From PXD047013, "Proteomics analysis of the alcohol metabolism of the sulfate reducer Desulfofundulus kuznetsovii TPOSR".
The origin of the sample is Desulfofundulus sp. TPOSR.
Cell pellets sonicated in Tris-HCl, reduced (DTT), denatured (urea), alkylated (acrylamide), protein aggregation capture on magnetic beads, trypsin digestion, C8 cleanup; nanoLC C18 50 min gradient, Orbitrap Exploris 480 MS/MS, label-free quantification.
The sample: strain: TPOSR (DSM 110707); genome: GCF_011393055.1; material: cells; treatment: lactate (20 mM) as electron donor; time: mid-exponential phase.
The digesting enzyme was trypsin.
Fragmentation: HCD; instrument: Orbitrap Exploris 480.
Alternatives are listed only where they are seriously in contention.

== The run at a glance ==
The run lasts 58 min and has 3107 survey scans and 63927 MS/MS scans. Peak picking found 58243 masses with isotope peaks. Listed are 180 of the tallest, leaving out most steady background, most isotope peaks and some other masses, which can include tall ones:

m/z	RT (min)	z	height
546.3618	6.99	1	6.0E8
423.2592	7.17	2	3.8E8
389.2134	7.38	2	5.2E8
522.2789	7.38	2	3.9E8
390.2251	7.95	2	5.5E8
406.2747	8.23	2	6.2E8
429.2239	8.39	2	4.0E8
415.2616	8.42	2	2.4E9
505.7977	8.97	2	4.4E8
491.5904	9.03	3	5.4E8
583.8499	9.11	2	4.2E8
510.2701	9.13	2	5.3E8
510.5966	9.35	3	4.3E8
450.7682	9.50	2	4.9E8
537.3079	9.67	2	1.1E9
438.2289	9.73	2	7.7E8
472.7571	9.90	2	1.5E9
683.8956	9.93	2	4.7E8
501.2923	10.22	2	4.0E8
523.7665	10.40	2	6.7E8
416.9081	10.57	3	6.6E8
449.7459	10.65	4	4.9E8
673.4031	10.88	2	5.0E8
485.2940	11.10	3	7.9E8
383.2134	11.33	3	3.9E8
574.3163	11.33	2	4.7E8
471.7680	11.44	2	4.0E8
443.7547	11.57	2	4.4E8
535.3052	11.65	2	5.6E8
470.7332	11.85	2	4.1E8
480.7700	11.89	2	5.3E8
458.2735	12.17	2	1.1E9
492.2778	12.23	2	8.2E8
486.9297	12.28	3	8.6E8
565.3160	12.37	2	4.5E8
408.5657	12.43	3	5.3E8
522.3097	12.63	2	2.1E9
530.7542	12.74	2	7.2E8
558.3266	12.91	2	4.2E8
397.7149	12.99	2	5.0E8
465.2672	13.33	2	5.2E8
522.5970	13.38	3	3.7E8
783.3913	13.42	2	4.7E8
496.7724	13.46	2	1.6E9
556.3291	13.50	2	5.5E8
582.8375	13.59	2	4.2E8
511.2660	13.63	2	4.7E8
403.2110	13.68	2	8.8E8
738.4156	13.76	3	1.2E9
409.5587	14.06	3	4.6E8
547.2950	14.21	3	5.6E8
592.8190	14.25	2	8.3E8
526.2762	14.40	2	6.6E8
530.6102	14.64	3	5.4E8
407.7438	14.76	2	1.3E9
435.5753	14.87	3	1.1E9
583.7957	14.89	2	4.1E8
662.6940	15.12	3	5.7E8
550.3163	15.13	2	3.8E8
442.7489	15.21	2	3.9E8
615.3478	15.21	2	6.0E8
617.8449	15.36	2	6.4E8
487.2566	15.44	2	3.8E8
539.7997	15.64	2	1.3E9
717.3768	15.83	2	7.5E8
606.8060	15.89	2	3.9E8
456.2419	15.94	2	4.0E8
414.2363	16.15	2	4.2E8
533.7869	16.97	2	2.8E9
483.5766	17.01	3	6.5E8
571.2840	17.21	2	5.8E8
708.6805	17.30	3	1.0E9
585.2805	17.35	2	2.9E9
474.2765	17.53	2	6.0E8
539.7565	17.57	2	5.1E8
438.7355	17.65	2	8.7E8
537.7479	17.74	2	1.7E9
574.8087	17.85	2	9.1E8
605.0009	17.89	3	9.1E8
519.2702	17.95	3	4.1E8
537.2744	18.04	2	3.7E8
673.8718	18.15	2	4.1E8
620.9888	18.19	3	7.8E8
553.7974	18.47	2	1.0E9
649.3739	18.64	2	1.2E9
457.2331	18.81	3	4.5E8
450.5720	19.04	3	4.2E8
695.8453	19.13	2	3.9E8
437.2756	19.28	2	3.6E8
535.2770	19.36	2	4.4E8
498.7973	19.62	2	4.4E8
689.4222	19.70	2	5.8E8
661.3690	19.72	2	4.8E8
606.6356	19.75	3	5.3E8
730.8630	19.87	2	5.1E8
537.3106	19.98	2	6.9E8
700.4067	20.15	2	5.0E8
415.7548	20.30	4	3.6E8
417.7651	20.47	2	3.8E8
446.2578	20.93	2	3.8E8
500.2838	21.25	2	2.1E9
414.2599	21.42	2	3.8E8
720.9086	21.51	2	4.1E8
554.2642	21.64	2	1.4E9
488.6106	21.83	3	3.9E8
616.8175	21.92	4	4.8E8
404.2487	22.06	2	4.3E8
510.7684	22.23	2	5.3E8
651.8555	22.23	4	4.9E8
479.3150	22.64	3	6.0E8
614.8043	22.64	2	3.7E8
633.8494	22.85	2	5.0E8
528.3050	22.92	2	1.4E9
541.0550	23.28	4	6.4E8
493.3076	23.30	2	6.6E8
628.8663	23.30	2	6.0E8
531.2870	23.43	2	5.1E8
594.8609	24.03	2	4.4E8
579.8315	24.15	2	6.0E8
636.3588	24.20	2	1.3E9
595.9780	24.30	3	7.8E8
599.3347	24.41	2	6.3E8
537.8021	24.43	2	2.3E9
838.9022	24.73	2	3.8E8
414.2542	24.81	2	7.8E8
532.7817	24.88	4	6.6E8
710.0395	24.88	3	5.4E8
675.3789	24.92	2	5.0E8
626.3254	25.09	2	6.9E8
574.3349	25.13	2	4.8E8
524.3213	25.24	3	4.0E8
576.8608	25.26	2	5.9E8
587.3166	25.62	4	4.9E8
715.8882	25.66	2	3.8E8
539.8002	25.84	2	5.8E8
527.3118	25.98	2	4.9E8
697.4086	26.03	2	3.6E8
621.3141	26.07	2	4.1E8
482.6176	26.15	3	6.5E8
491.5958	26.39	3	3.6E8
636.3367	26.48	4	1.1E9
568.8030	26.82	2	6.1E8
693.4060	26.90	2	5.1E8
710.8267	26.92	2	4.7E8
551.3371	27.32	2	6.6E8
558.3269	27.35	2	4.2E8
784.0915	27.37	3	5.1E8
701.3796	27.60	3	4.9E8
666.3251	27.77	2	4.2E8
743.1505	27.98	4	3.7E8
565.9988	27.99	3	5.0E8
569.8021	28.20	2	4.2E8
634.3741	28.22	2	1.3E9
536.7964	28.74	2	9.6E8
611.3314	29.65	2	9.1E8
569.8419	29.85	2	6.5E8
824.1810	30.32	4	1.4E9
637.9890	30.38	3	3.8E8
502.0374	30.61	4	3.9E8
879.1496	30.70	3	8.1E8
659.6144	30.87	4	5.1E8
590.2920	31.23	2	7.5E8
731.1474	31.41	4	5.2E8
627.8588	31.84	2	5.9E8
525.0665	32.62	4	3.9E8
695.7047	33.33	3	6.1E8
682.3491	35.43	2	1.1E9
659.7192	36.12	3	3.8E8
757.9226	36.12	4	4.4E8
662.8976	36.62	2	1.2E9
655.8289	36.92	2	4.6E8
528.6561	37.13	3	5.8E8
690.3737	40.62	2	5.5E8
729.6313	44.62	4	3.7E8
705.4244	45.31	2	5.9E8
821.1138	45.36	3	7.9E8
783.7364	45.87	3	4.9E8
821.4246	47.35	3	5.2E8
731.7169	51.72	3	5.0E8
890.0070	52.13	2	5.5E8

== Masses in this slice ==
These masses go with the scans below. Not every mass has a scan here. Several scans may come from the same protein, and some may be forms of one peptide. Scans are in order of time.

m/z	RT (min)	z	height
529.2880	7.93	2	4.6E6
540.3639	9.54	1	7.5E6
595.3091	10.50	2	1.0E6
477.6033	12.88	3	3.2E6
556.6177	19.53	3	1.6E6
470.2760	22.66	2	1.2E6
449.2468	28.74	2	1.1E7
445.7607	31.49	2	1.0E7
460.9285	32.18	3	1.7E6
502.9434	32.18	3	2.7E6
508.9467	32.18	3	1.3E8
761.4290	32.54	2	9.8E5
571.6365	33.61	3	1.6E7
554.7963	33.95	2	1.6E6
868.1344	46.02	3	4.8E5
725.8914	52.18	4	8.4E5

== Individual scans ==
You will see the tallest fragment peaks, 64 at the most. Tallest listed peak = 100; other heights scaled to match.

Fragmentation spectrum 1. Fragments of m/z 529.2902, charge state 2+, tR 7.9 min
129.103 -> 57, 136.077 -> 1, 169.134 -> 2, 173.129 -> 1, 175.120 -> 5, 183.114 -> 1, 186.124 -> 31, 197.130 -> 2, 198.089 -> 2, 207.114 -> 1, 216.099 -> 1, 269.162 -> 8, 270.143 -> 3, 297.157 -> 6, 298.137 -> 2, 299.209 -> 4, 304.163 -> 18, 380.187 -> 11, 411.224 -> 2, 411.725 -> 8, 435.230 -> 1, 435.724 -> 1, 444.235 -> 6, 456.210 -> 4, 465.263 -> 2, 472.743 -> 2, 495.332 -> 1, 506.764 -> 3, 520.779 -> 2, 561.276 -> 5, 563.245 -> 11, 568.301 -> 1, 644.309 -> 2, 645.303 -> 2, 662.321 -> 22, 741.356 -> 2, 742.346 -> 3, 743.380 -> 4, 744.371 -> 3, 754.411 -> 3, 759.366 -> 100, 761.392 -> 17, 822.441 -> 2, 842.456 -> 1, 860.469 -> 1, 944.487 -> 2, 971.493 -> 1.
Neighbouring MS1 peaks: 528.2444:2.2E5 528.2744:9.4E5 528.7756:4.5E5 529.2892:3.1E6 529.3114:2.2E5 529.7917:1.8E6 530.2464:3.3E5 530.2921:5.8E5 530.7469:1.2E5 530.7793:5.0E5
Marked peaks: y1 = 175.120, y2 = 304.163, y5 = 563.245, y7 = 759.366, y7^2 = 380.187, y8^2 = 444.235, y9 = 944.487, y9^2 = 472.743, b3 = 299.209, b5 = 495.332, b8 = 754.411, y6-18 = 644.309, y7-18 = 741.356, y7-17 = 742.346, y8-18^2 = 435.230, y8-17^2 = 435.724, precursor-17^2 = 520.779, PV-28 internal = 169.134, GK internal = 186.124, PV internal = 197.130, PVGSD internal = 456.210
Potential peptides:
  LGKPVGSDER - 99%

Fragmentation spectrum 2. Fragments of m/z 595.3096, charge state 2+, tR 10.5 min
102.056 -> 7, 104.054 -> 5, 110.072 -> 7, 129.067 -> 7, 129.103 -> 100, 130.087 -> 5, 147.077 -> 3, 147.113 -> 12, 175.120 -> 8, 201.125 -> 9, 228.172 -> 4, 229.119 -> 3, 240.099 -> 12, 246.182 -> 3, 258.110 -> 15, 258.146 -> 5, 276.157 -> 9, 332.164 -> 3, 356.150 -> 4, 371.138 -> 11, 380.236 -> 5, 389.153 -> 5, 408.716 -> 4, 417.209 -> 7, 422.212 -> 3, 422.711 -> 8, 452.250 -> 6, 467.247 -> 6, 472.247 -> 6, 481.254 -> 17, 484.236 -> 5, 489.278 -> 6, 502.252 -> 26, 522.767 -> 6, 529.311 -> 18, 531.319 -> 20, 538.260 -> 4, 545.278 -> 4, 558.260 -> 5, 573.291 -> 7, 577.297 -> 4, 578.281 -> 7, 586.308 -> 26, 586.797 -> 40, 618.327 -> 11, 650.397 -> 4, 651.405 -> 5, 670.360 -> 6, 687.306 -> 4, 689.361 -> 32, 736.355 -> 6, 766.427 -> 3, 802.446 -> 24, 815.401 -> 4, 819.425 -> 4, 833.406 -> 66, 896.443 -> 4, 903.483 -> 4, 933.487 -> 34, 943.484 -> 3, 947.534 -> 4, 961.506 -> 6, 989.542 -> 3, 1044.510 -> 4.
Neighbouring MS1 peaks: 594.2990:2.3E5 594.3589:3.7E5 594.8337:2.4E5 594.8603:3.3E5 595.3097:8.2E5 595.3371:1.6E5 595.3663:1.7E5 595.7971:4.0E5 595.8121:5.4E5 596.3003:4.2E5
Marked peaks: y1 = 147.113, y2 = 276.157, y4 = 502.252, y5 = 573.291, y6 = 736.355, y7 = 833.406, y7^2 = 417.209, y8 = 961.506, y8^2 = 481.254, b2 = 229.119, y1-18 = 129.103, y1-17 = 130.087, y2-18 = 258.146, y4-18 = 484.236, y7-18 = 815.401, y8-18 = 943.484, y8-18^2 = 472.247, b6-18 = 670.360, a1 = 102.056, a2 = 201.125, precursor-18^2 = 586.308, precursor-17^2 = 586.797, PYA internal = 332.164, PEE internal = 356.150, PYAPE internal = 558.260, PYAPEE internal = 687.306
Potential peptides:
  EVKPYAPEEK - 99%

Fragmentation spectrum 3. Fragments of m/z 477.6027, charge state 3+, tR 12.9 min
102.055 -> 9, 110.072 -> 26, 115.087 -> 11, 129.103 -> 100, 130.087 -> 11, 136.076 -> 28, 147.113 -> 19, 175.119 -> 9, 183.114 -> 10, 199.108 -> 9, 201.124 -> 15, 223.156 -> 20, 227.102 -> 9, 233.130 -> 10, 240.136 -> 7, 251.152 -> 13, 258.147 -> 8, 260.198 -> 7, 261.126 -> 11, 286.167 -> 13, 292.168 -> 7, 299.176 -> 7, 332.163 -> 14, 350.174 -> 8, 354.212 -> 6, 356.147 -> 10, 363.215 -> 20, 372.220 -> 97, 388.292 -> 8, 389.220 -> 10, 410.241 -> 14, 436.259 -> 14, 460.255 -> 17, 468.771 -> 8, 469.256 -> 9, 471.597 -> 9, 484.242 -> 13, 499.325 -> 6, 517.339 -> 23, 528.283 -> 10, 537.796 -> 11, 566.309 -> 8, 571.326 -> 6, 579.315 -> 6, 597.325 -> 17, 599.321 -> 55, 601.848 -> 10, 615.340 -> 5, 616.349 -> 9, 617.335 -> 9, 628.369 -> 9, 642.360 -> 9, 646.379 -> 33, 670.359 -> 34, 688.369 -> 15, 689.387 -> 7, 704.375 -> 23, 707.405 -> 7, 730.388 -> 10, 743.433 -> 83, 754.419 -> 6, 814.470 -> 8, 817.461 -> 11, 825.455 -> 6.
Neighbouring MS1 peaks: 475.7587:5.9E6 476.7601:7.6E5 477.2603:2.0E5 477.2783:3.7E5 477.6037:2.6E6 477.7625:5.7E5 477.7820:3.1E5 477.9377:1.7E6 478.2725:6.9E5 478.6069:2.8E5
Compared with scan 2, the neutral mass is about 241.18 Da heavier. The peaks in common include that scan's y1. Shifted by that mass, divided by the ion's charge: that scan's y2 to 517.339 (y4 here), y4 to 743.433 (y6 here), y5 to 814.470 (y7 here), y7^2 to 537.796 (y9^2 here), y8^2 to 601.848 (y10^2 here).
Marked peaks: y1 = 147.113, y2 = 260.198, y3 = 388.292, y4 = 517.339, y5 = 646.379, y6 = 743.433, y6^2 = 372.220, y7 = 814.470, y9^2 = 537.796, y10^2 = 601.848, b5 = 617.335, b6 = 688.369, y1-18 = 129.103, y1-17 = 130.087, y4-18 = 499.325, y5-18 = 628.369, y6-18^2 = 363.215, b4-18 = 436.259, b5-18 = 599.321, b6-18 = 670.359, a1 = 102.055, a2 = 201.124, precursor-18^3 = 471.597, PE-28 internal = 199.108, PE internal = 227.102, PY-28 internal = 233.130, EK-18 internal = 240.136, EK internal = 258.147, PY internal = 261.126, PYA internal = 332.163, PEE internal = 356.147, KPY internal = 389.220, KPYA internal = 460.255, PEEK internal = 484.242, PEEKL internal = 597.325, Imm-Y = 136.076
Potential peptides:
  EVKPYAPEEKLK - 99%

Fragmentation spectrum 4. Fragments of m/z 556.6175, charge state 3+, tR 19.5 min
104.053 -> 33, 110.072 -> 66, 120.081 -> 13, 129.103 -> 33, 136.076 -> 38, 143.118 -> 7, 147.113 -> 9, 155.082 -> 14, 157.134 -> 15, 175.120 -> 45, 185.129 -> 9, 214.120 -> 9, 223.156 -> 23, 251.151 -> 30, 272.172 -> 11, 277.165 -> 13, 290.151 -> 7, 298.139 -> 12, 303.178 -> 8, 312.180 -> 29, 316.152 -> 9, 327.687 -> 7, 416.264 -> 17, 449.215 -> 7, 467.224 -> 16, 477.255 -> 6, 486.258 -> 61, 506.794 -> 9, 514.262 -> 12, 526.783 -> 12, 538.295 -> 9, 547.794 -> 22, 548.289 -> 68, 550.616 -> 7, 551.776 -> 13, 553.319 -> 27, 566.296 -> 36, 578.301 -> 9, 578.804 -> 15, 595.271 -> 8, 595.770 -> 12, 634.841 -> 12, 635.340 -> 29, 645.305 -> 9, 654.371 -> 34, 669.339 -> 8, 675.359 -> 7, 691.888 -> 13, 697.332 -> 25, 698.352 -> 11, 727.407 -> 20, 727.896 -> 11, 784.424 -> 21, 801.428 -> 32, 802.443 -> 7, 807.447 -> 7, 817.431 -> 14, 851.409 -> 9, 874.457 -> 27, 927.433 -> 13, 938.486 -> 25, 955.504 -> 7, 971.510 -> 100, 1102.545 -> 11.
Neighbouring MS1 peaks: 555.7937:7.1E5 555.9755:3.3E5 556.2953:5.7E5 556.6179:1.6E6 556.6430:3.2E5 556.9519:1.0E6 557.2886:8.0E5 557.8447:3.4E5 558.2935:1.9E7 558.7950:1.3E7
Marked peaks: y1 = 175.120, y2 = 303.178, y3 = 416.264, y4 = 553.319, y4^2 = 277.165, y5 = 654.371, y5^2 = 327.687, y6 = 817.431, y7 = 874.457, y8 = 971.510, y8^2 = 486.258, y9 = 1102.545, y9^2 = 551.776, b2 = 251.151, b4 = 467.224, b5 = 566.296, b6 = 697.332, b8 = 851.409, y8-18^2 = 477.255, b4-18 = 449.215, b5-18 = 548.289, a2 = 223.156, a6 = 669.339, precursor-18^3 = 550.616, PG internal = 155.082, DTV-18 internal = 298.139, DTV internal = 316.152, Imm-M = 104.053, Imm-H = 110.072, Imm-Y = 136.076
Potential peptides:
  HLDTVMPGYTHLQR - 99%

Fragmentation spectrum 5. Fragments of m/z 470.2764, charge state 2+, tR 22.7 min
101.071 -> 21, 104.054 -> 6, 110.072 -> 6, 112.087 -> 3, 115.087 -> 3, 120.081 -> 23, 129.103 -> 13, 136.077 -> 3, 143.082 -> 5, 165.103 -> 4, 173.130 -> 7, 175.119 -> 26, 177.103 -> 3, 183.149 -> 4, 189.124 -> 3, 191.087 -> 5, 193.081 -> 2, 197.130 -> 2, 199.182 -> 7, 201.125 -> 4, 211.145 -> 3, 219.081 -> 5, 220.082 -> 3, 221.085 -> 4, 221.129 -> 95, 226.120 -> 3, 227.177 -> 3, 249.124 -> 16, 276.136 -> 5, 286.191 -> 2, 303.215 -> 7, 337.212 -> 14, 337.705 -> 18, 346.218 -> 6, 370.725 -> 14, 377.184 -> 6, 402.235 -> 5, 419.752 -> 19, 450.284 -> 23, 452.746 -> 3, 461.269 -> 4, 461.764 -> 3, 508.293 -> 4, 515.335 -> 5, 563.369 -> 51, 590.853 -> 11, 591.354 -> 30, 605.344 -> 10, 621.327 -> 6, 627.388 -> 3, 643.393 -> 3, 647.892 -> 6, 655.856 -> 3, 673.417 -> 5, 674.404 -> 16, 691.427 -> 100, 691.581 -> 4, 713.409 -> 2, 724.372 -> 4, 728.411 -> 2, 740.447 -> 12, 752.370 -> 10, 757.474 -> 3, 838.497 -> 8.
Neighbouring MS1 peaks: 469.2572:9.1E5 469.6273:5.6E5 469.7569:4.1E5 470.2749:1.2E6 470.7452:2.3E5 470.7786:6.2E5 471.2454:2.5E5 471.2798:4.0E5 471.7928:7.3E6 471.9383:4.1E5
Marked peaks: y1 = 175.119, y2 = 303.215, y3 = 450.284, y4 = 563.369, y5 = 691.427, y5^2 = 346.218, y6 = 838.497, y6^2 = 419.752, b2 = 249.124, b3 = 377.184, y2-17 = 286.191, y5-17 = 674.404, y5-17^2 = 337.705, a2 = 221.129, precursor-18^2 = 461.269, precursor-17^2 = 461.764, FQ internal = 276.136, Imm-Q = 101.071, Imm-R-17 = 112.087, Imm-F = 120.081
Potential peptides:
  TFQLFKR - 99%

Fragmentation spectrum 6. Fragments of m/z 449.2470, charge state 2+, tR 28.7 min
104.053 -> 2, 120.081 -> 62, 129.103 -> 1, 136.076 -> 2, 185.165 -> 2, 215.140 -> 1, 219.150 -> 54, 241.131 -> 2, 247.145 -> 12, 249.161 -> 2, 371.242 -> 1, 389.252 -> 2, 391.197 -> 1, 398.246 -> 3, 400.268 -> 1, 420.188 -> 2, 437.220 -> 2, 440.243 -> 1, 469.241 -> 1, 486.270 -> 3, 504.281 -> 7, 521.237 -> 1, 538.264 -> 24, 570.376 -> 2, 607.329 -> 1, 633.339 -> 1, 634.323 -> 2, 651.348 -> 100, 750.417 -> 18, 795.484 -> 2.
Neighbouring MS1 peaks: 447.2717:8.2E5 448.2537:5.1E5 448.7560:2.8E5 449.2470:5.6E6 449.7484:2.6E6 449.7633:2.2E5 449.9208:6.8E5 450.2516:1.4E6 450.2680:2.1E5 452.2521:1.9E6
Marked peaks: y3 = 437.220, y4 = 538.264, y5 = 651.348, y6 = 750.417, b2 = 247.145, y3-17 = 420.188, y4-17 = 521.237, y5-18 = 633.339, y5-17 = 634.323, a2 = 219.150, precursor-18^2 = 440.243, IT internal = 215.140, ITR internal = 371.242, ITRD internal = 486.270, Imm-F = 120.081
Potential peptides:
  FVITRDF - 99%

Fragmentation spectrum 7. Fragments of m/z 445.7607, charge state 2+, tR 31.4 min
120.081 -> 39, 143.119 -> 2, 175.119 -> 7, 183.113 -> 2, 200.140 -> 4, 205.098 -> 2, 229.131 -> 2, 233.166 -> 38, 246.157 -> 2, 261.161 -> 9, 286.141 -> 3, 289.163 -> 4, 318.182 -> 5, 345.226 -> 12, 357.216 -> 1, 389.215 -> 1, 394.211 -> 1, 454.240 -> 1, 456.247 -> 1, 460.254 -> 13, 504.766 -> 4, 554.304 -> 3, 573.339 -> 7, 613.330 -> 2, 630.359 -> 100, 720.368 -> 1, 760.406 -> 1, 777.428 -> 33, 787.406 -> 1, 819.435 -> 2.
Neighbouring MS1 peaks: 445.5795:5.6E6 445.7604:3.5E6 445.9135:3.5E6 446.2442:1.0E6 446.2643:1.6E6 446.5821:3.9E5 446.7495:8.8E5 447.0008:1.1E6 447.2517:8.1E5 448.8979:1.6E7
Marked peaks: y1 = 175.119, y2 = 246.157, y3 = 345.226, y4 = 460.254, y5 = 573.339, y6 = 630.359, y7 = 777.428, y7^2 = 389.215, b2 = 261.161, b3 = 318.182, y2-17 = 229.131, y6-17 = 613.330, y7-17 = 760.406, a2 = 233.166, FG internal = 205.098, GLD internal = 286.141, Imm-F = 120.081
Potential peptides:
  LFGLDVAR - 99%

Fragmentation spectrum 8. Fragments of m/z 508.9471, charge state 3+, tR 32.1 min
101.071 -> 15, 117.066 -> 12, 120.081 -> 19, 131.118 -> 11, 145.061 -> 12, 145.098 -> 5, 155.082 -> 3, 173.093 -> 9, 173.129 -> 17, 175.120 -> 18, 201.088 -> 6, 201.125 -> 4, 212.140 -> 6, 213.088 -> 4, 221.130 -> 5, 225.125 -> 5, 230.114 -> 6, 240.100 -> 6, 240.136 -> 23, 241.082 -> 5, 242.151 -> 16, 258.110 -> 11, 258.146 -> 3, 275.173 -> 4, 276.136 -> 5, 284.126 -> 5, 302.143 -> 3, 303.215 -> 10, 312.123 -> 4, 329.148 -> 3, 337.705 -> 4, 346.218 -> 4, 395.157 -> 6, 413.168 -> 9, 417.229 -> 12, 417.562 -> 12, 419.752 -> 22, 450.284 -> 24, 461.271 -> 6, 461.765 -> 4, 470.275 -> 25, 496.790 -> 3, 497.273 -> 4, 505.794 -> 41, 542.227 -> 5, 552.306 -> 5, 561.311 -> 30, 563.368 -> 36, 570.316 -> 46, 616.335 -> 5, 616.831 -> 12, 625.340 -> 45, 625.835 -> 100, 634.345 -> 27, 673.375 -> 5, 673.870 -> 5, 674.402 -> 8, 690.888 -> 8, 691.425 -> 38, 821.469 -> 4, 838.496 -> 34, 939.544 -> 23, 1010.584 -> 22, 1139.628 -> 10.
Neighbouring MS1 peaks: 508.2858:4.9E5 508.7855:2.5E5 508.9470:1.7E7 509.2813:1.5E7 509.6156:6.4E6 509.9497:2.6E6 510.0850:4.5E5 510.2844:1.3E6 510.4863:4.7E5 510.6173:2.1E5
Relative to scan 5, this peptide measures about 585.28 Da heavier. The peaks in common include scan 5's y1, y2, y3, y4, y5, y5^2, y6 and y6^2.
Marked peaks: y1 = 175.120, y2 = 303.215, y3 = 450.284, y4 = 563.368, y5 = 691.425, y5^2 = 346.218, y6 = 838.496, y6^2 = 419.752, y7 = 939.544, y7^2 = 470.275, y8 = 1010.584, y8^2 = 505.794, y9 = 1139.628, y9^2 = 570.316, y10^2 = 634.345, y11^2 = 690.888, b2 = 145.061, b3 = 258.146, y5-17 = 674.402, y5-17^2 = 337.705, y6-17 = 821.469, y7-18^2 = 461.271, y7-17^2 = 461.765, y8-18^2 = 496.790, y9-18^2 = 561.311, y10-18^2 = 625.340, y10-17^2 = 625.835, b3-18 = 240.136, a2 = 117.066, AT-28 internal = 145.098, AT-18 internal = 155.082, AT internal = 173.093, SL-28 internal = 173.129, EA internal = 201.088, SL internal = 201.125, QE-28 internal = 230.114, QE-18 internal = 240.100, LQ internal = 242.151, QE internal = 258.110, FQ internal = 276.136, QEA internal = 329.148, Imm-Q = 101.071, Imm-F = 120.081
Potential peptides:
  GSLQEATFQLFKR - 99%

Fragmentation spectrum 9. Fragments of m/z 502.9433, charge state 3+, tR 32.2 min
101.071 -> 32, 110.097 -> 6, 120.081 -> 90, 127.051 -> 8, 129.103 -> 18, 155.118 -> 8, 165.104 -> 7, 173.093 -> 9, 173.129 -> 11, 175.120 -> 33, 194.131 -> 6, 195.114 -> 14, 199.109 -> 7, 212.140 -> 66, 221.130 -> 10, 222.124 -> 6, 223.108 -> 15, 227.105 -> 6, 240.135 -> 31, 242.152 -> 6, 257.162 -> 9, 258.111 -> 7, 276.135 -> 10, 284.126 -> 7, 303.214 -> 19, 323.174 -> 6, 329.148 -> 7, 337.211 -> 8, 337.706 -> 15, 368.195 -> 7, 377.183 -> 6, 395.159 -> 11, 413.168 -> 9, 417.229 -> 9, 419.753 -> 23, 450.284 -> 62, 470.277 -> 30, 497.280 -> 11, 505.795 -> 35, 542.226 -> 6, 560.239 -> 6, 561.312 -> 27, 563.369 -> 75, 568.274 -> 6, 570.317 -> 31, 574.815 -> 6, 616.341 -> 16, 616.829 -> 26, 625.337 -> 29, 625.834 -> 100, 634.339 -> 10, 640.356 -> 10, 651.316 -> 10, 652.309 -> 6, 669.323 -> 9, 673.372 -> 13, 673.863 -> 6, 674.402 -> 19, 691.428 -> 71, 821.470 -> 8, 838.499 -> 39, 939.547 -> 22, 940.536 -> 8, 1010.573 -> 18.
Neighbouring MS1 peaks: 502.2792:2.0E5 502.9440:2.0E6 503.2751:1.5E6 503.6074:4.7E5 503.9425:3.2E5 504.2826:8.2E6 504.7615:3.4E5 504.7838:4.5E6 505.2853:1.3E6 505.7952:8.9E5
Against scan 8, this peptide measures about 18.01 Da lighter. Recurring here: that scan's y6, y6^2, y7, y7^2, y8, y8^2, y9^2 and y10^2. Moved by the same mass: that scan's b2 to 127.051, b3 to 240.135.
Marked peaks: y1 = 175.120, y2 = 303.214, y3 = 450.284, y4 = 563.369, y5 = 691.428, y6 = 838.499, y6^2 = 419.753, y7 = 939.547, y7^2 = 470.277, y8 = 1010.573, y8^2 = 505.795, y9^2 = 570.317, y10^2 = 634.339, b2 = 127.051, b3 = 240.135, b4 = 368.195, b6 = 568.274, b7 = 669.323, y5-17 = 674.402, y5-17^2 = 337.706, y6-17 = 821.470, y8-17^2 = 497.280, y9-18^2 = 561.312, y10-18^2 = 625.337, y10-17^2 = 625.834, b3-18 = 222.124, b7-18 = 651.316, a3 = 212.140, AT internal = 173.093, LQ internal = 242.152, QE internal = 258.111, FQ internal = 276.135, QEA internal = 329.148, TFQ internal = 377.183, Imm-Q = 101.071, Imm-F = 120.081
Potential peptides:
  GS[Dehydrated]LQEATFQLFKR - 80%
  GSLQE[Dehydrated]ATFQLFKR - 5%
  anything else - 15%
The peaks do not settle the modification site.

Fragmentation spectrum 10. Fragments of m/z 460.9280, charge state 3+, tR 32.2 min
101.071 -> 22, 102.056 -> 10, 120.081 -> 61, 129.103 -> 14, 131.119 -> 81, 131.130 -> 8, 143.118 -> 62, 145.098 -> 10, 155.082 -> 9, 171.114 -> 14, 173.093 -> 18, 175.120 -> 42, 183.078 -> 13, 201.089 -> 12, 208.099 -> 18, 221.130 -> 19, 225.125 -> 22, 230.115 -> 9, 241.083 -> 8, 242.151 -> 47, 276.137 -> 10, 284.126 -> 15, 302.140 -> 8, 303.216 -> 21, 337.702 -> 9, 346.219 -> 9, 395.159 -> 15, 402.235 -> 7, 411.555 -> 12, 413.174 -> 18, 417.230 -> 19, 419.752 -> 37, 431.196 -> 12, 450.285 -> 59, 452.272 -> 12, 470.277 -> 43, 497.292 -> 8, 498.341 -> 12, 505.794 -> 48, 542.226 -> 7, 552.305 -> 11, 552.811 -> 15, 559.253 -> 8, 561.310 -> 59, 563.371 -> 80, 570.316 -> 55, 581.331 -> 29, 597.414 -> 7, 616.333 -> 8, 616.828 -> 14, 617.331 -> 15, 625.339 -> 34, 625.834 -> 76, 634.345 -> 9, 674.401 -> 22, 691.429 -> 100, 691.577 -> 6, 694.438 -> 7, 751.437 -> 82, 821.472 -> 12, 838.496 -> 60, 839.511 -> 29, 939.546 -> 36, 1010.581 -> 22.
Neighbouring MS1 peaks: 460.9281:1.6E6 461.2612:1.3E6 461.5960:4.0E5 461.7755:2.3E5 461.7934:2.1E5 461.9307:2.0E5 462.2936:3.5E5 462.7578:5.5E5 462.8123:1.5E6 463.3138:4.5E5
Compared with scan 8, this peptide measures about 144.06 Da lighter. The two peak together, so the shorter may have broken off the longer in the ion source. The peaks in common include scan 8's y6, y6^2, y7, y7^2, y8, y8^2, y9^2 and y10^2.
Marked peaks: y1 = 175.120, y2 = 303.216, y3 = 450.285, y4 = 563.371, y5 = 691.429, y5^2 = 346.219, y6 = 838.496, y6^2 = 419.752, y7 = 939.546, y7^2 = 470.277, y8 = 1010.581, y8^2 = 505.794, y9^2 = 570.316, y10^2 = 634.345, b2 = 242.151, y5-17 = 674.401, y5-17^2 = 337.702, y6-17 = 821.472, y9-18^2 = 561.310, y10-18^2 = 625.339, y10-17^2 = 625.834, b2-17 = 225.125, AT-28 internal = 145.098, AT-18 internal = 155.082, AT internal = 173.093, EA-18 internal = 183.078, EA internal = 201.089, FQ internal = 276.137, Imm-Q = 101.071, Imm-E = 102.056, Imm-F = 120.081
Potential peptides:
  LQEATFQLFKR - 99%

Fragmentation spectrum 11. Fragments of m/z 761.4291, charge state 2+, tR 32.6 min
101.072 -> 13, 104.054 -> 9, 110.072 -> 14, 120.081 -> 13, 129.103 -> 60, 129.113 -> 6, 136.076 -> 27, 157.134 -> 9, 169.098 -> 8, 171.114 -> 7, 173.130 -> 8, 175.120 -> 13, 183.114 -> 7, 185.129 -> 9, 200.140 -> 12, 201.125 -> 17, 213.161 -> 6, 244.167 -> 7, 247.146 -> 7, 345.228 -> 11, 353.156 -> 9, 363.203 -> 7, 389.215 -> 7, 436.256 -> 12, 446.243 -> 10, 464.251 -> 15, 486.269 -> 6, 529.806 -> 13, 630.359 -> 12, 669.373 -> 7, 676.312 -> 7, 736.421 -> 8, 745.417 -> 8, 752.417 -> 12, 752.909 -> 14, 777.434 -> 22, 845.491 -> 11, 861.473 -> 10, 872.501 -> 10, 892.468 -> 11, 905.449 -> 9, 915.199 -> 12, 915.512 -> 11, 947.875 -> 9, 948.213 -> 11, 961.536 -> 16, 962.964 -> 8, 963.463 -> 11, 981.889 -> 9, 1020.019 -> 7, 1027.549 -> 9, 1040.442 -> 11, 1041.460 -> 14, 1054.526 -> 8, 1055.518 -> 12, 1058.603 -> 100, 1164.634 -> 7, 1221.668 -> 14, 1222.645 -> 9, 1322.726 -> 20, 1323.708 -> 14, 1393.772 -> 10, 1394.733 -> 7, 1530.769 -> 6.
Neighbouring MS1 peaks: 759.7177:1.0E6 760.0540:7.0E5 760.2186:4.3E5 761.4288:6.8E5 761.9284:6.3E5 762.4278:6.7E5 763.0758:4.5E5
Relative to scan 7, the neutral mass is about 631.34 Da heavier. Recurring here: that scan's y1, y3, y6, y7 and y7^2.
Marked peaks: y1 = 175.120, y3 = 345.228, y6 = 630.359, y7 = 777.434, y7^2 = 389.215, y9 = 961.536, y10 = 1058.603, y10^2 = 529.806, y11 = 1221.668, y12 = 1322.726, y13 = 1393.772, b2 = 200.140, b4 = 464.251, b7 = 745.417, y8-18 = 872.501, b2-17 = 183.114, b4-18 = 446.243, a4 = 436.256, precursor-18^2 = 752.417, precursor-17^2 = 752.909, AL-28 internal = 157.134, PA internal = 169.098, GL internal = 171.114, AL internal = 185.129, Imm-F = 120.081, Imm-R = 129.113, Imm-Y = 136.076
Potential peptides:
  KATYPALFGLDVAR - 99%

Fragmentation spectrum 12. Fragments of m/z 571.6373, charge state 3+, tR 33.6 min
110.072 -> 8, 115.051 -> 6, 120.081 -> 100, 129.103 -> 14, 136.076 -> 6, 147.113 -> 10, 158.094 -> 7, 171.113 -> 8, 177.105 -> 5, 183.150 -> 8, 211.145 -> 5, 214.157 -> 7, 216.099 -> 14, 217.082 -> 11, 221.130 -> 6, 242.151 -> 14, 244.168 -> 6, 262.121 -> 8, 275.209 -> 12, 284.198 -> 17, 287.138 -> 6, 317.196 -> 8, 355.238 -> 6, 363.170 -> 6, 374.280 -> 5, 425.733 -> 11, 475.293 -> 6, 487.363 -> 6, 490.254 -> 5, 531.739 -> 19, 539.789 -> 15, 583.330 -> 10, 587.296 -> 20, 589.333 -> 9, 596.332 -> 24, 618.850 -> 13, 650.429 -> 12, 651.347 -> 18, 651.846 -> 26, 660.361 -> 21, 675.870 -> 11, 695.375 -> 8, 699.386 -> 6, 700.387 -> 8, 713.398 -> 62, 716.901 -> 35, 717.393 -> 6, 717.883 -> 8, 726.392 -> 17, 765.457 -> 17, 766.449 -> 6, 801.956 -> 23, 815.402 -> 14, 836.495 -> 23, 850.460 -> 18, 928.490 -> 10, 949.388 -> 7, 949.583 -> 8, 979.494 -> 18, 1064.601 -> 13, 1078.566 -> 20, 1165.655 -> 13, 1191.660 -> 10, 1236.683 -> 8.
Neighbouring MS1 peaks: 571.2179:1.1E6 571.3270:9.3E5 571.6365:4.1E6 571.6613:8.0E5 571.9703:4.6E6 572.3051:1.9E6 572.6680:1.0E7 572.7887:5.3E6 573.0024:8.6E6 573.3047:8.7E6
Marked peaks: y1 = 147.113, y2 = 275.209, y3 = 374.280, y4 = 487.363, y5 = 650.429, y6 = 765.457, y7 = 836.495, y8 = 949.583, y8^2 = 475.293, y9 = 1064.601, y10 = 1165.655, y10^2 = 583.330, y11 = 1236.683, y11^2 = 618.850, y12^2 = 675.870, y13^2 = 726.392, b2 = 115.051, b3 = 262.121, b4 = 363.170, y1-18 = 129.103, y13-18^2 = 717.393, y13-17^2 = 717.883, TNA internal = 287.138, Imm-F = 120.081, Imm-Y = 136.076
Potential peptides:
  GGFTNATDLADYLVKK - 99%

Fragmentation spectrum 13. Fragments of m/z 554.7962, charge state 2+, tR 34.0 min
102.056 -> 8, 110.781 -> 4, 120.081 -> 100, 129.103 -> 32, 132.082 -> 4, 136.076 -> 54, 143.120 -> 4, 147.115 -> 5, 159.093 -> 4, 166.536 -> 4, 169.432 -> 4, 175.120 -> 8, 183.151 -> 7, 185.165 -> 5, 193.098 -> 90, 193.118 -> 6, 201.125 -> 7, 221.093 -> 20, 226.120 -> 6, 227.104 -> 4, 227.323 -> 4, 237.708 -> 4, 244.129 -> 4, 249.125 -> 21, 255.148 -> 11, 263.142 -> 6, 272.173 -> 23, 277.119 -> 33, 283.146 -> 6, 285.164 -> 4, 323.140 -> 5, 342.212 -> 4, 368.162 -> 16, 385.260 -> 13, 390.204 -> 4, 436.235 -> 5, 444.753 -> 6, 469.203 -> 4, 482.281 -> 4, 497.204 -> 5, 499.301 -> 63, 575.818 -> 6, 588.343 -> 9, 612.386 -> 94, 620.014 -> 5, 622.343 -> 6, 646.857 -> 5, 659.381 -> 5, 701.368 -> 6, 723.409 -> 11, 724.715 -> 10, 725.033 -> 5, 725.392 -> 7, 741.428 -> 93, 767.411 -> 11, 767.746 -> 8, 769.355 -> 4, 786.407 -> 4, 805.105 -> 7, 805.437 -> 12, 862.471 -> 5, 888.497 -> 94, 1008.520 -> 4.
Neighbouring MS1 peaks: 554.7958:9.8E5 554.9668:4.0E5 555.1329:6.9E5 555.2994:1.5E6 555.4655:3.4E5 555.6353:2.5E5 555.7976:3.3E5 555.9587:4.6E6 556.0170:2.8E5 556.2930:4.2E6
Marked peaks: y1 = 175.120, y2 = 272.173, y3 = 385.260, y4 = 499.301, y5 = 612.386, y6 = 741.428, y7 = 888.497, y7^2 = 444.753, b2 = 221.093, b3 = 368.162, b4 = 497.204, y2-17 = 255.148, y7-17^2 = 436.235, a2 = 193.098, FE-28 internal = 249.125, FE internal = 277.119, FEI internal = 390.204, Imm-E = 102.056, Imm-F = 120.081, Imm-Y = 136.076
Potential peptides:
  GYFEINLPR - 99%

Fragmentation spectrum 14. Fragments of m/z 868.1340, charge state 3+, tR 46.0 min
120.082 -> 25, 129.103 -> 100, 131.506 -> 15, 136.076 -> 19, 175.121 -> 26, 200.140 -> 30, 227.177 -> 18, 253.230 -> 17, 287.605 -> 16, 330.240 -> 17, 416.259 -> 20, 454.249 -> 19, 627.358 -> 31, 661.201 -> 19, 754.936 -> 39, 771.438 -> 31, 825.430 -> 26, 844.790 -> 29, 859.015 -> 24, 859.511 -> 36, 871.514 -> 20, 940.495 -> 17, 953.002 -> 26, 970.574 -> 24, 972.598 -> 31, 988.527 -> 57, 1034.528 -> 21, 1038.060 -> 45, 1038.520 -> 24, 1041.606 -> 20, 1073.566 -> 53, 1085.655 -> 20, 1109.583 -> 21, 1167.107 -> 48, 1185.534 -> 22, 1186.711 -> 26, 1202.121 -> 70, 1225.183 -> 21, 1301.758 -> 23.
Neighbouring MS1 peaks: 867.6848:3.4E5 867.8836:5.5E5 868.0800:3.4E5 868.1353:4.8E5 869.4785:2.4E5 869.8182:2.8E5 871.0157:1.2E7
Marked peaks: y1 = 175.121, y14^2 = 825.430, y17^2 = 953.002, y18^2 = 988.527, y19^2 = 1038.060, y20^2 = 1073.566, y23^2 = 1202.121, b2 = 200.140, b7 = 627.358, Imm-F = 120.082
Potential peptides:
  AKAGEAVAAALAALEPFDERADFLR - 90%

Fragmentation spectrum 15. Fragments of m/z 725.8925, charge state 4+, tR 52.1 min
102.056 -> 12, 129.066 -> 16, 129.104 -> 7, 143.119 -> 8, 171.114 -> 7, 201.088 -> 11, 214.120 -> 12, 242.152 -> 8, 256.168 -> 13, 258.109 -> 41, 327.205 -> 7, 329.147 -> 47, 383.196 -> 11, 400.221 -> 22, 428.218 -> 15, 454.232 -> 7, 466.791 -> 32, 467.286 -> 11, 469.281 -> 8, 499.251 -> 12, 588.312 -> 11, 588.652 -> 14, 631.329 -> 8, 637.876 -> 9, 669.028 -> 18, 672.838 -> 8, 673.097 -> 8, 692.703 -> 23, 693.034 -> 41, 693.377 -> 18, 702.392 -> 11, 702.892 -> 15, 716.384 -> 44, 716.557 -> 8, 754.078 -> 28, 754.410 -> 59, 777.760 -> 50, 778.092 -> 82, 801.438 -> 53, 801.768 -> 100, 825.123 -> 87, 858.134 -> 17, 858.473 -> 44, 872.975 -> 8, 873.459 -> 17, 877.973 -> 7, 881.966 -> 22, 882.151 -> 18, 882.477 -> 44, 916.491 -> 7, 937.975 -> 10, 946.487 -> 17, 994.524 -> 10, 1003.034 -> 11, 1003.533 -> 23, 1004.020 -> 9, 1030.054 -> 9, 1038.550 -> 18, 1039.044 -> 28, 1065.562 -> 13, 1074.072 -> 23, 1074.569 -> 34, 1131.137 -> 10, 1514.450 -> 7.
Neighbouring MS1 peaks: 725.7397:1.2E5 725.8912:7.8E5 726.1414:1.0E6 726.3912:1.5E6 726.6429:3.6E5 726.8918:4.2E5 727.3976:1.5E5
Marked peaks: y7^2 = 466.791, y10^2 = 637.876, y11^2 = 702.392, y14^2 = 881.966, y14^3 = 588.312, y15^2 = 946.487, y15^3 = 631.329, y16^2 = 1003.034, y16^3 = 669.028, y17^2 = 1038.550, y17^3 = 692.703, y18^2 = 1074.072, y18^3 = 716.384, y19^3 = 754.078, y20^3 = 777.760, y21^3 = 801.438, y22^3 = 825.123, y23^3 = 858.134, b2 = 129.066, b3 = 258.109, b4 = 329.147, b5 = 428.218, b6 = 499.251, b9 = 754.410, y11-18^2 = 693.377, y14-18^2 = 872.975, y14-17^2 = 873.459, y15-17^2 = 937.975, y16-17^2 = 994.524, y17-17^2 = 1030.054, y18-17^2 = 1065.562, a5 = 400.221, AV-28 internal = 143.119, AV internal = 171.114, EA internal = 201.088, AAA internal = 214.120, AVA internal = 242.152, AAL internal = 256.168, AAAL internal = 327.205, Imm-E = 102.056, y14^3 M+1 = 588.652, y17^3 M+1 = 693.034, y11^2 M+1 = 702.892, y20^3 M+1 = 778.092, y21^3 M+1 = 801.768, y23^3 M+1 = 858.473, y16^2 M+1 = 1003.533, y17^2 M+1 = 1039.044, y18^2 M+1 = 1074.569
Potential peptides:
  AGEAVAAALAALEPFDERADFLRELVR - 99%

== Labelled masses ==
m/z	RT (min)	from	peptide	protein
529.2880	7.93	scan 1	LGKPVGSDER	Farnesyl diphosphate synthase (A0A1M6I681)
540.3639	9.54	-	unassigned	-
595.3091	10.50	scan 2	EVKPYAPEEK	S-layer homology domain-containing protein (A0A1M6HQC9)
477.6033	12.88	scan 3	EVKPYAPEEKLK	S-layer homology domain-containing protein (A0A1M6HQC9)
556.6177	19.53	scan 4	HLDTVMPGYTHLQR	argH
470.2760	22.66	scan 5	TFQLFKR	hisG
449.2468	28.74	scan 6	FVITRDF	Farnesyl diphosphate synthase (A0A1M6I681)
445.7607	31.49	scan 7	LFGLDVAR	Farnesyl diphosphate synthase (A0A1M6I681)
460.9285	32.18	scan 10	LQEATFQLFKR	hisG
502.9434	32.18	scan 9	GS[Dehydrated]LQEATFQLFKR (site uncertain)	hisG
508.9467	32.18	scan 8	GSLQEATFQLFKR	hisG
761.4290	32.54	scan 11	KATYPALFGLDVAR	Farnesyl diphosphate synthase (A0A1M6I681)
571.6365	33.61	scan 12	GGFTNATDLADYLVKK	argH
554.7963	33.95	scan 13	GYFEINLPR	S-layer homology domain-containing protein (A0A1M6HQC9)
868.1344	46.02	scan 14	AKAGEAVAAALAALEPFDERADFLR	Farnesyl diphosphate synthase (A0A1M6I681)
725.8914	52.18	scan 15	AGEAVAAALAALEPFDERADFLRELVR	Farnesyl diphosphate synthase (A0A1M6I681)

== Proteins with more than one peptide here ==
- Scans 1, 6, 7, 11, 14 and 15: 6 peptides of Farnesyl diphosphate synthase (SAMN02745219_02213, A0A1M6I681, Desulfofundulus thermosubterraneus). These scans cover residues 235-244 and 247-296 of its 296 residues.
- Scans 2, 3 and 13: 3 peptides of S-layer homology domain-containing protein (SAMN02745219_02076, A0A1M6HQC9, Desulfofundulus thermosubterraneus). These scans cover residues 117-128 and 1179-1187 of its 1443 residues.
- Scans 4 and 12: 2 peptides of Argininosuccinate lyase (argH, A0A1M6E606, Desulfofundulus thermosubterraneus). These scans cover residues 146-159 and 362-377 of its 458 residues.
- Scans 5, 8, 9 and 10: 3 peptides of ATP phosphoribosyltransferase (hisG, A0A6N7ITV0, Desulfofundulus thermobenzoicus). These scans cover residues 10-22 of its 289 residues.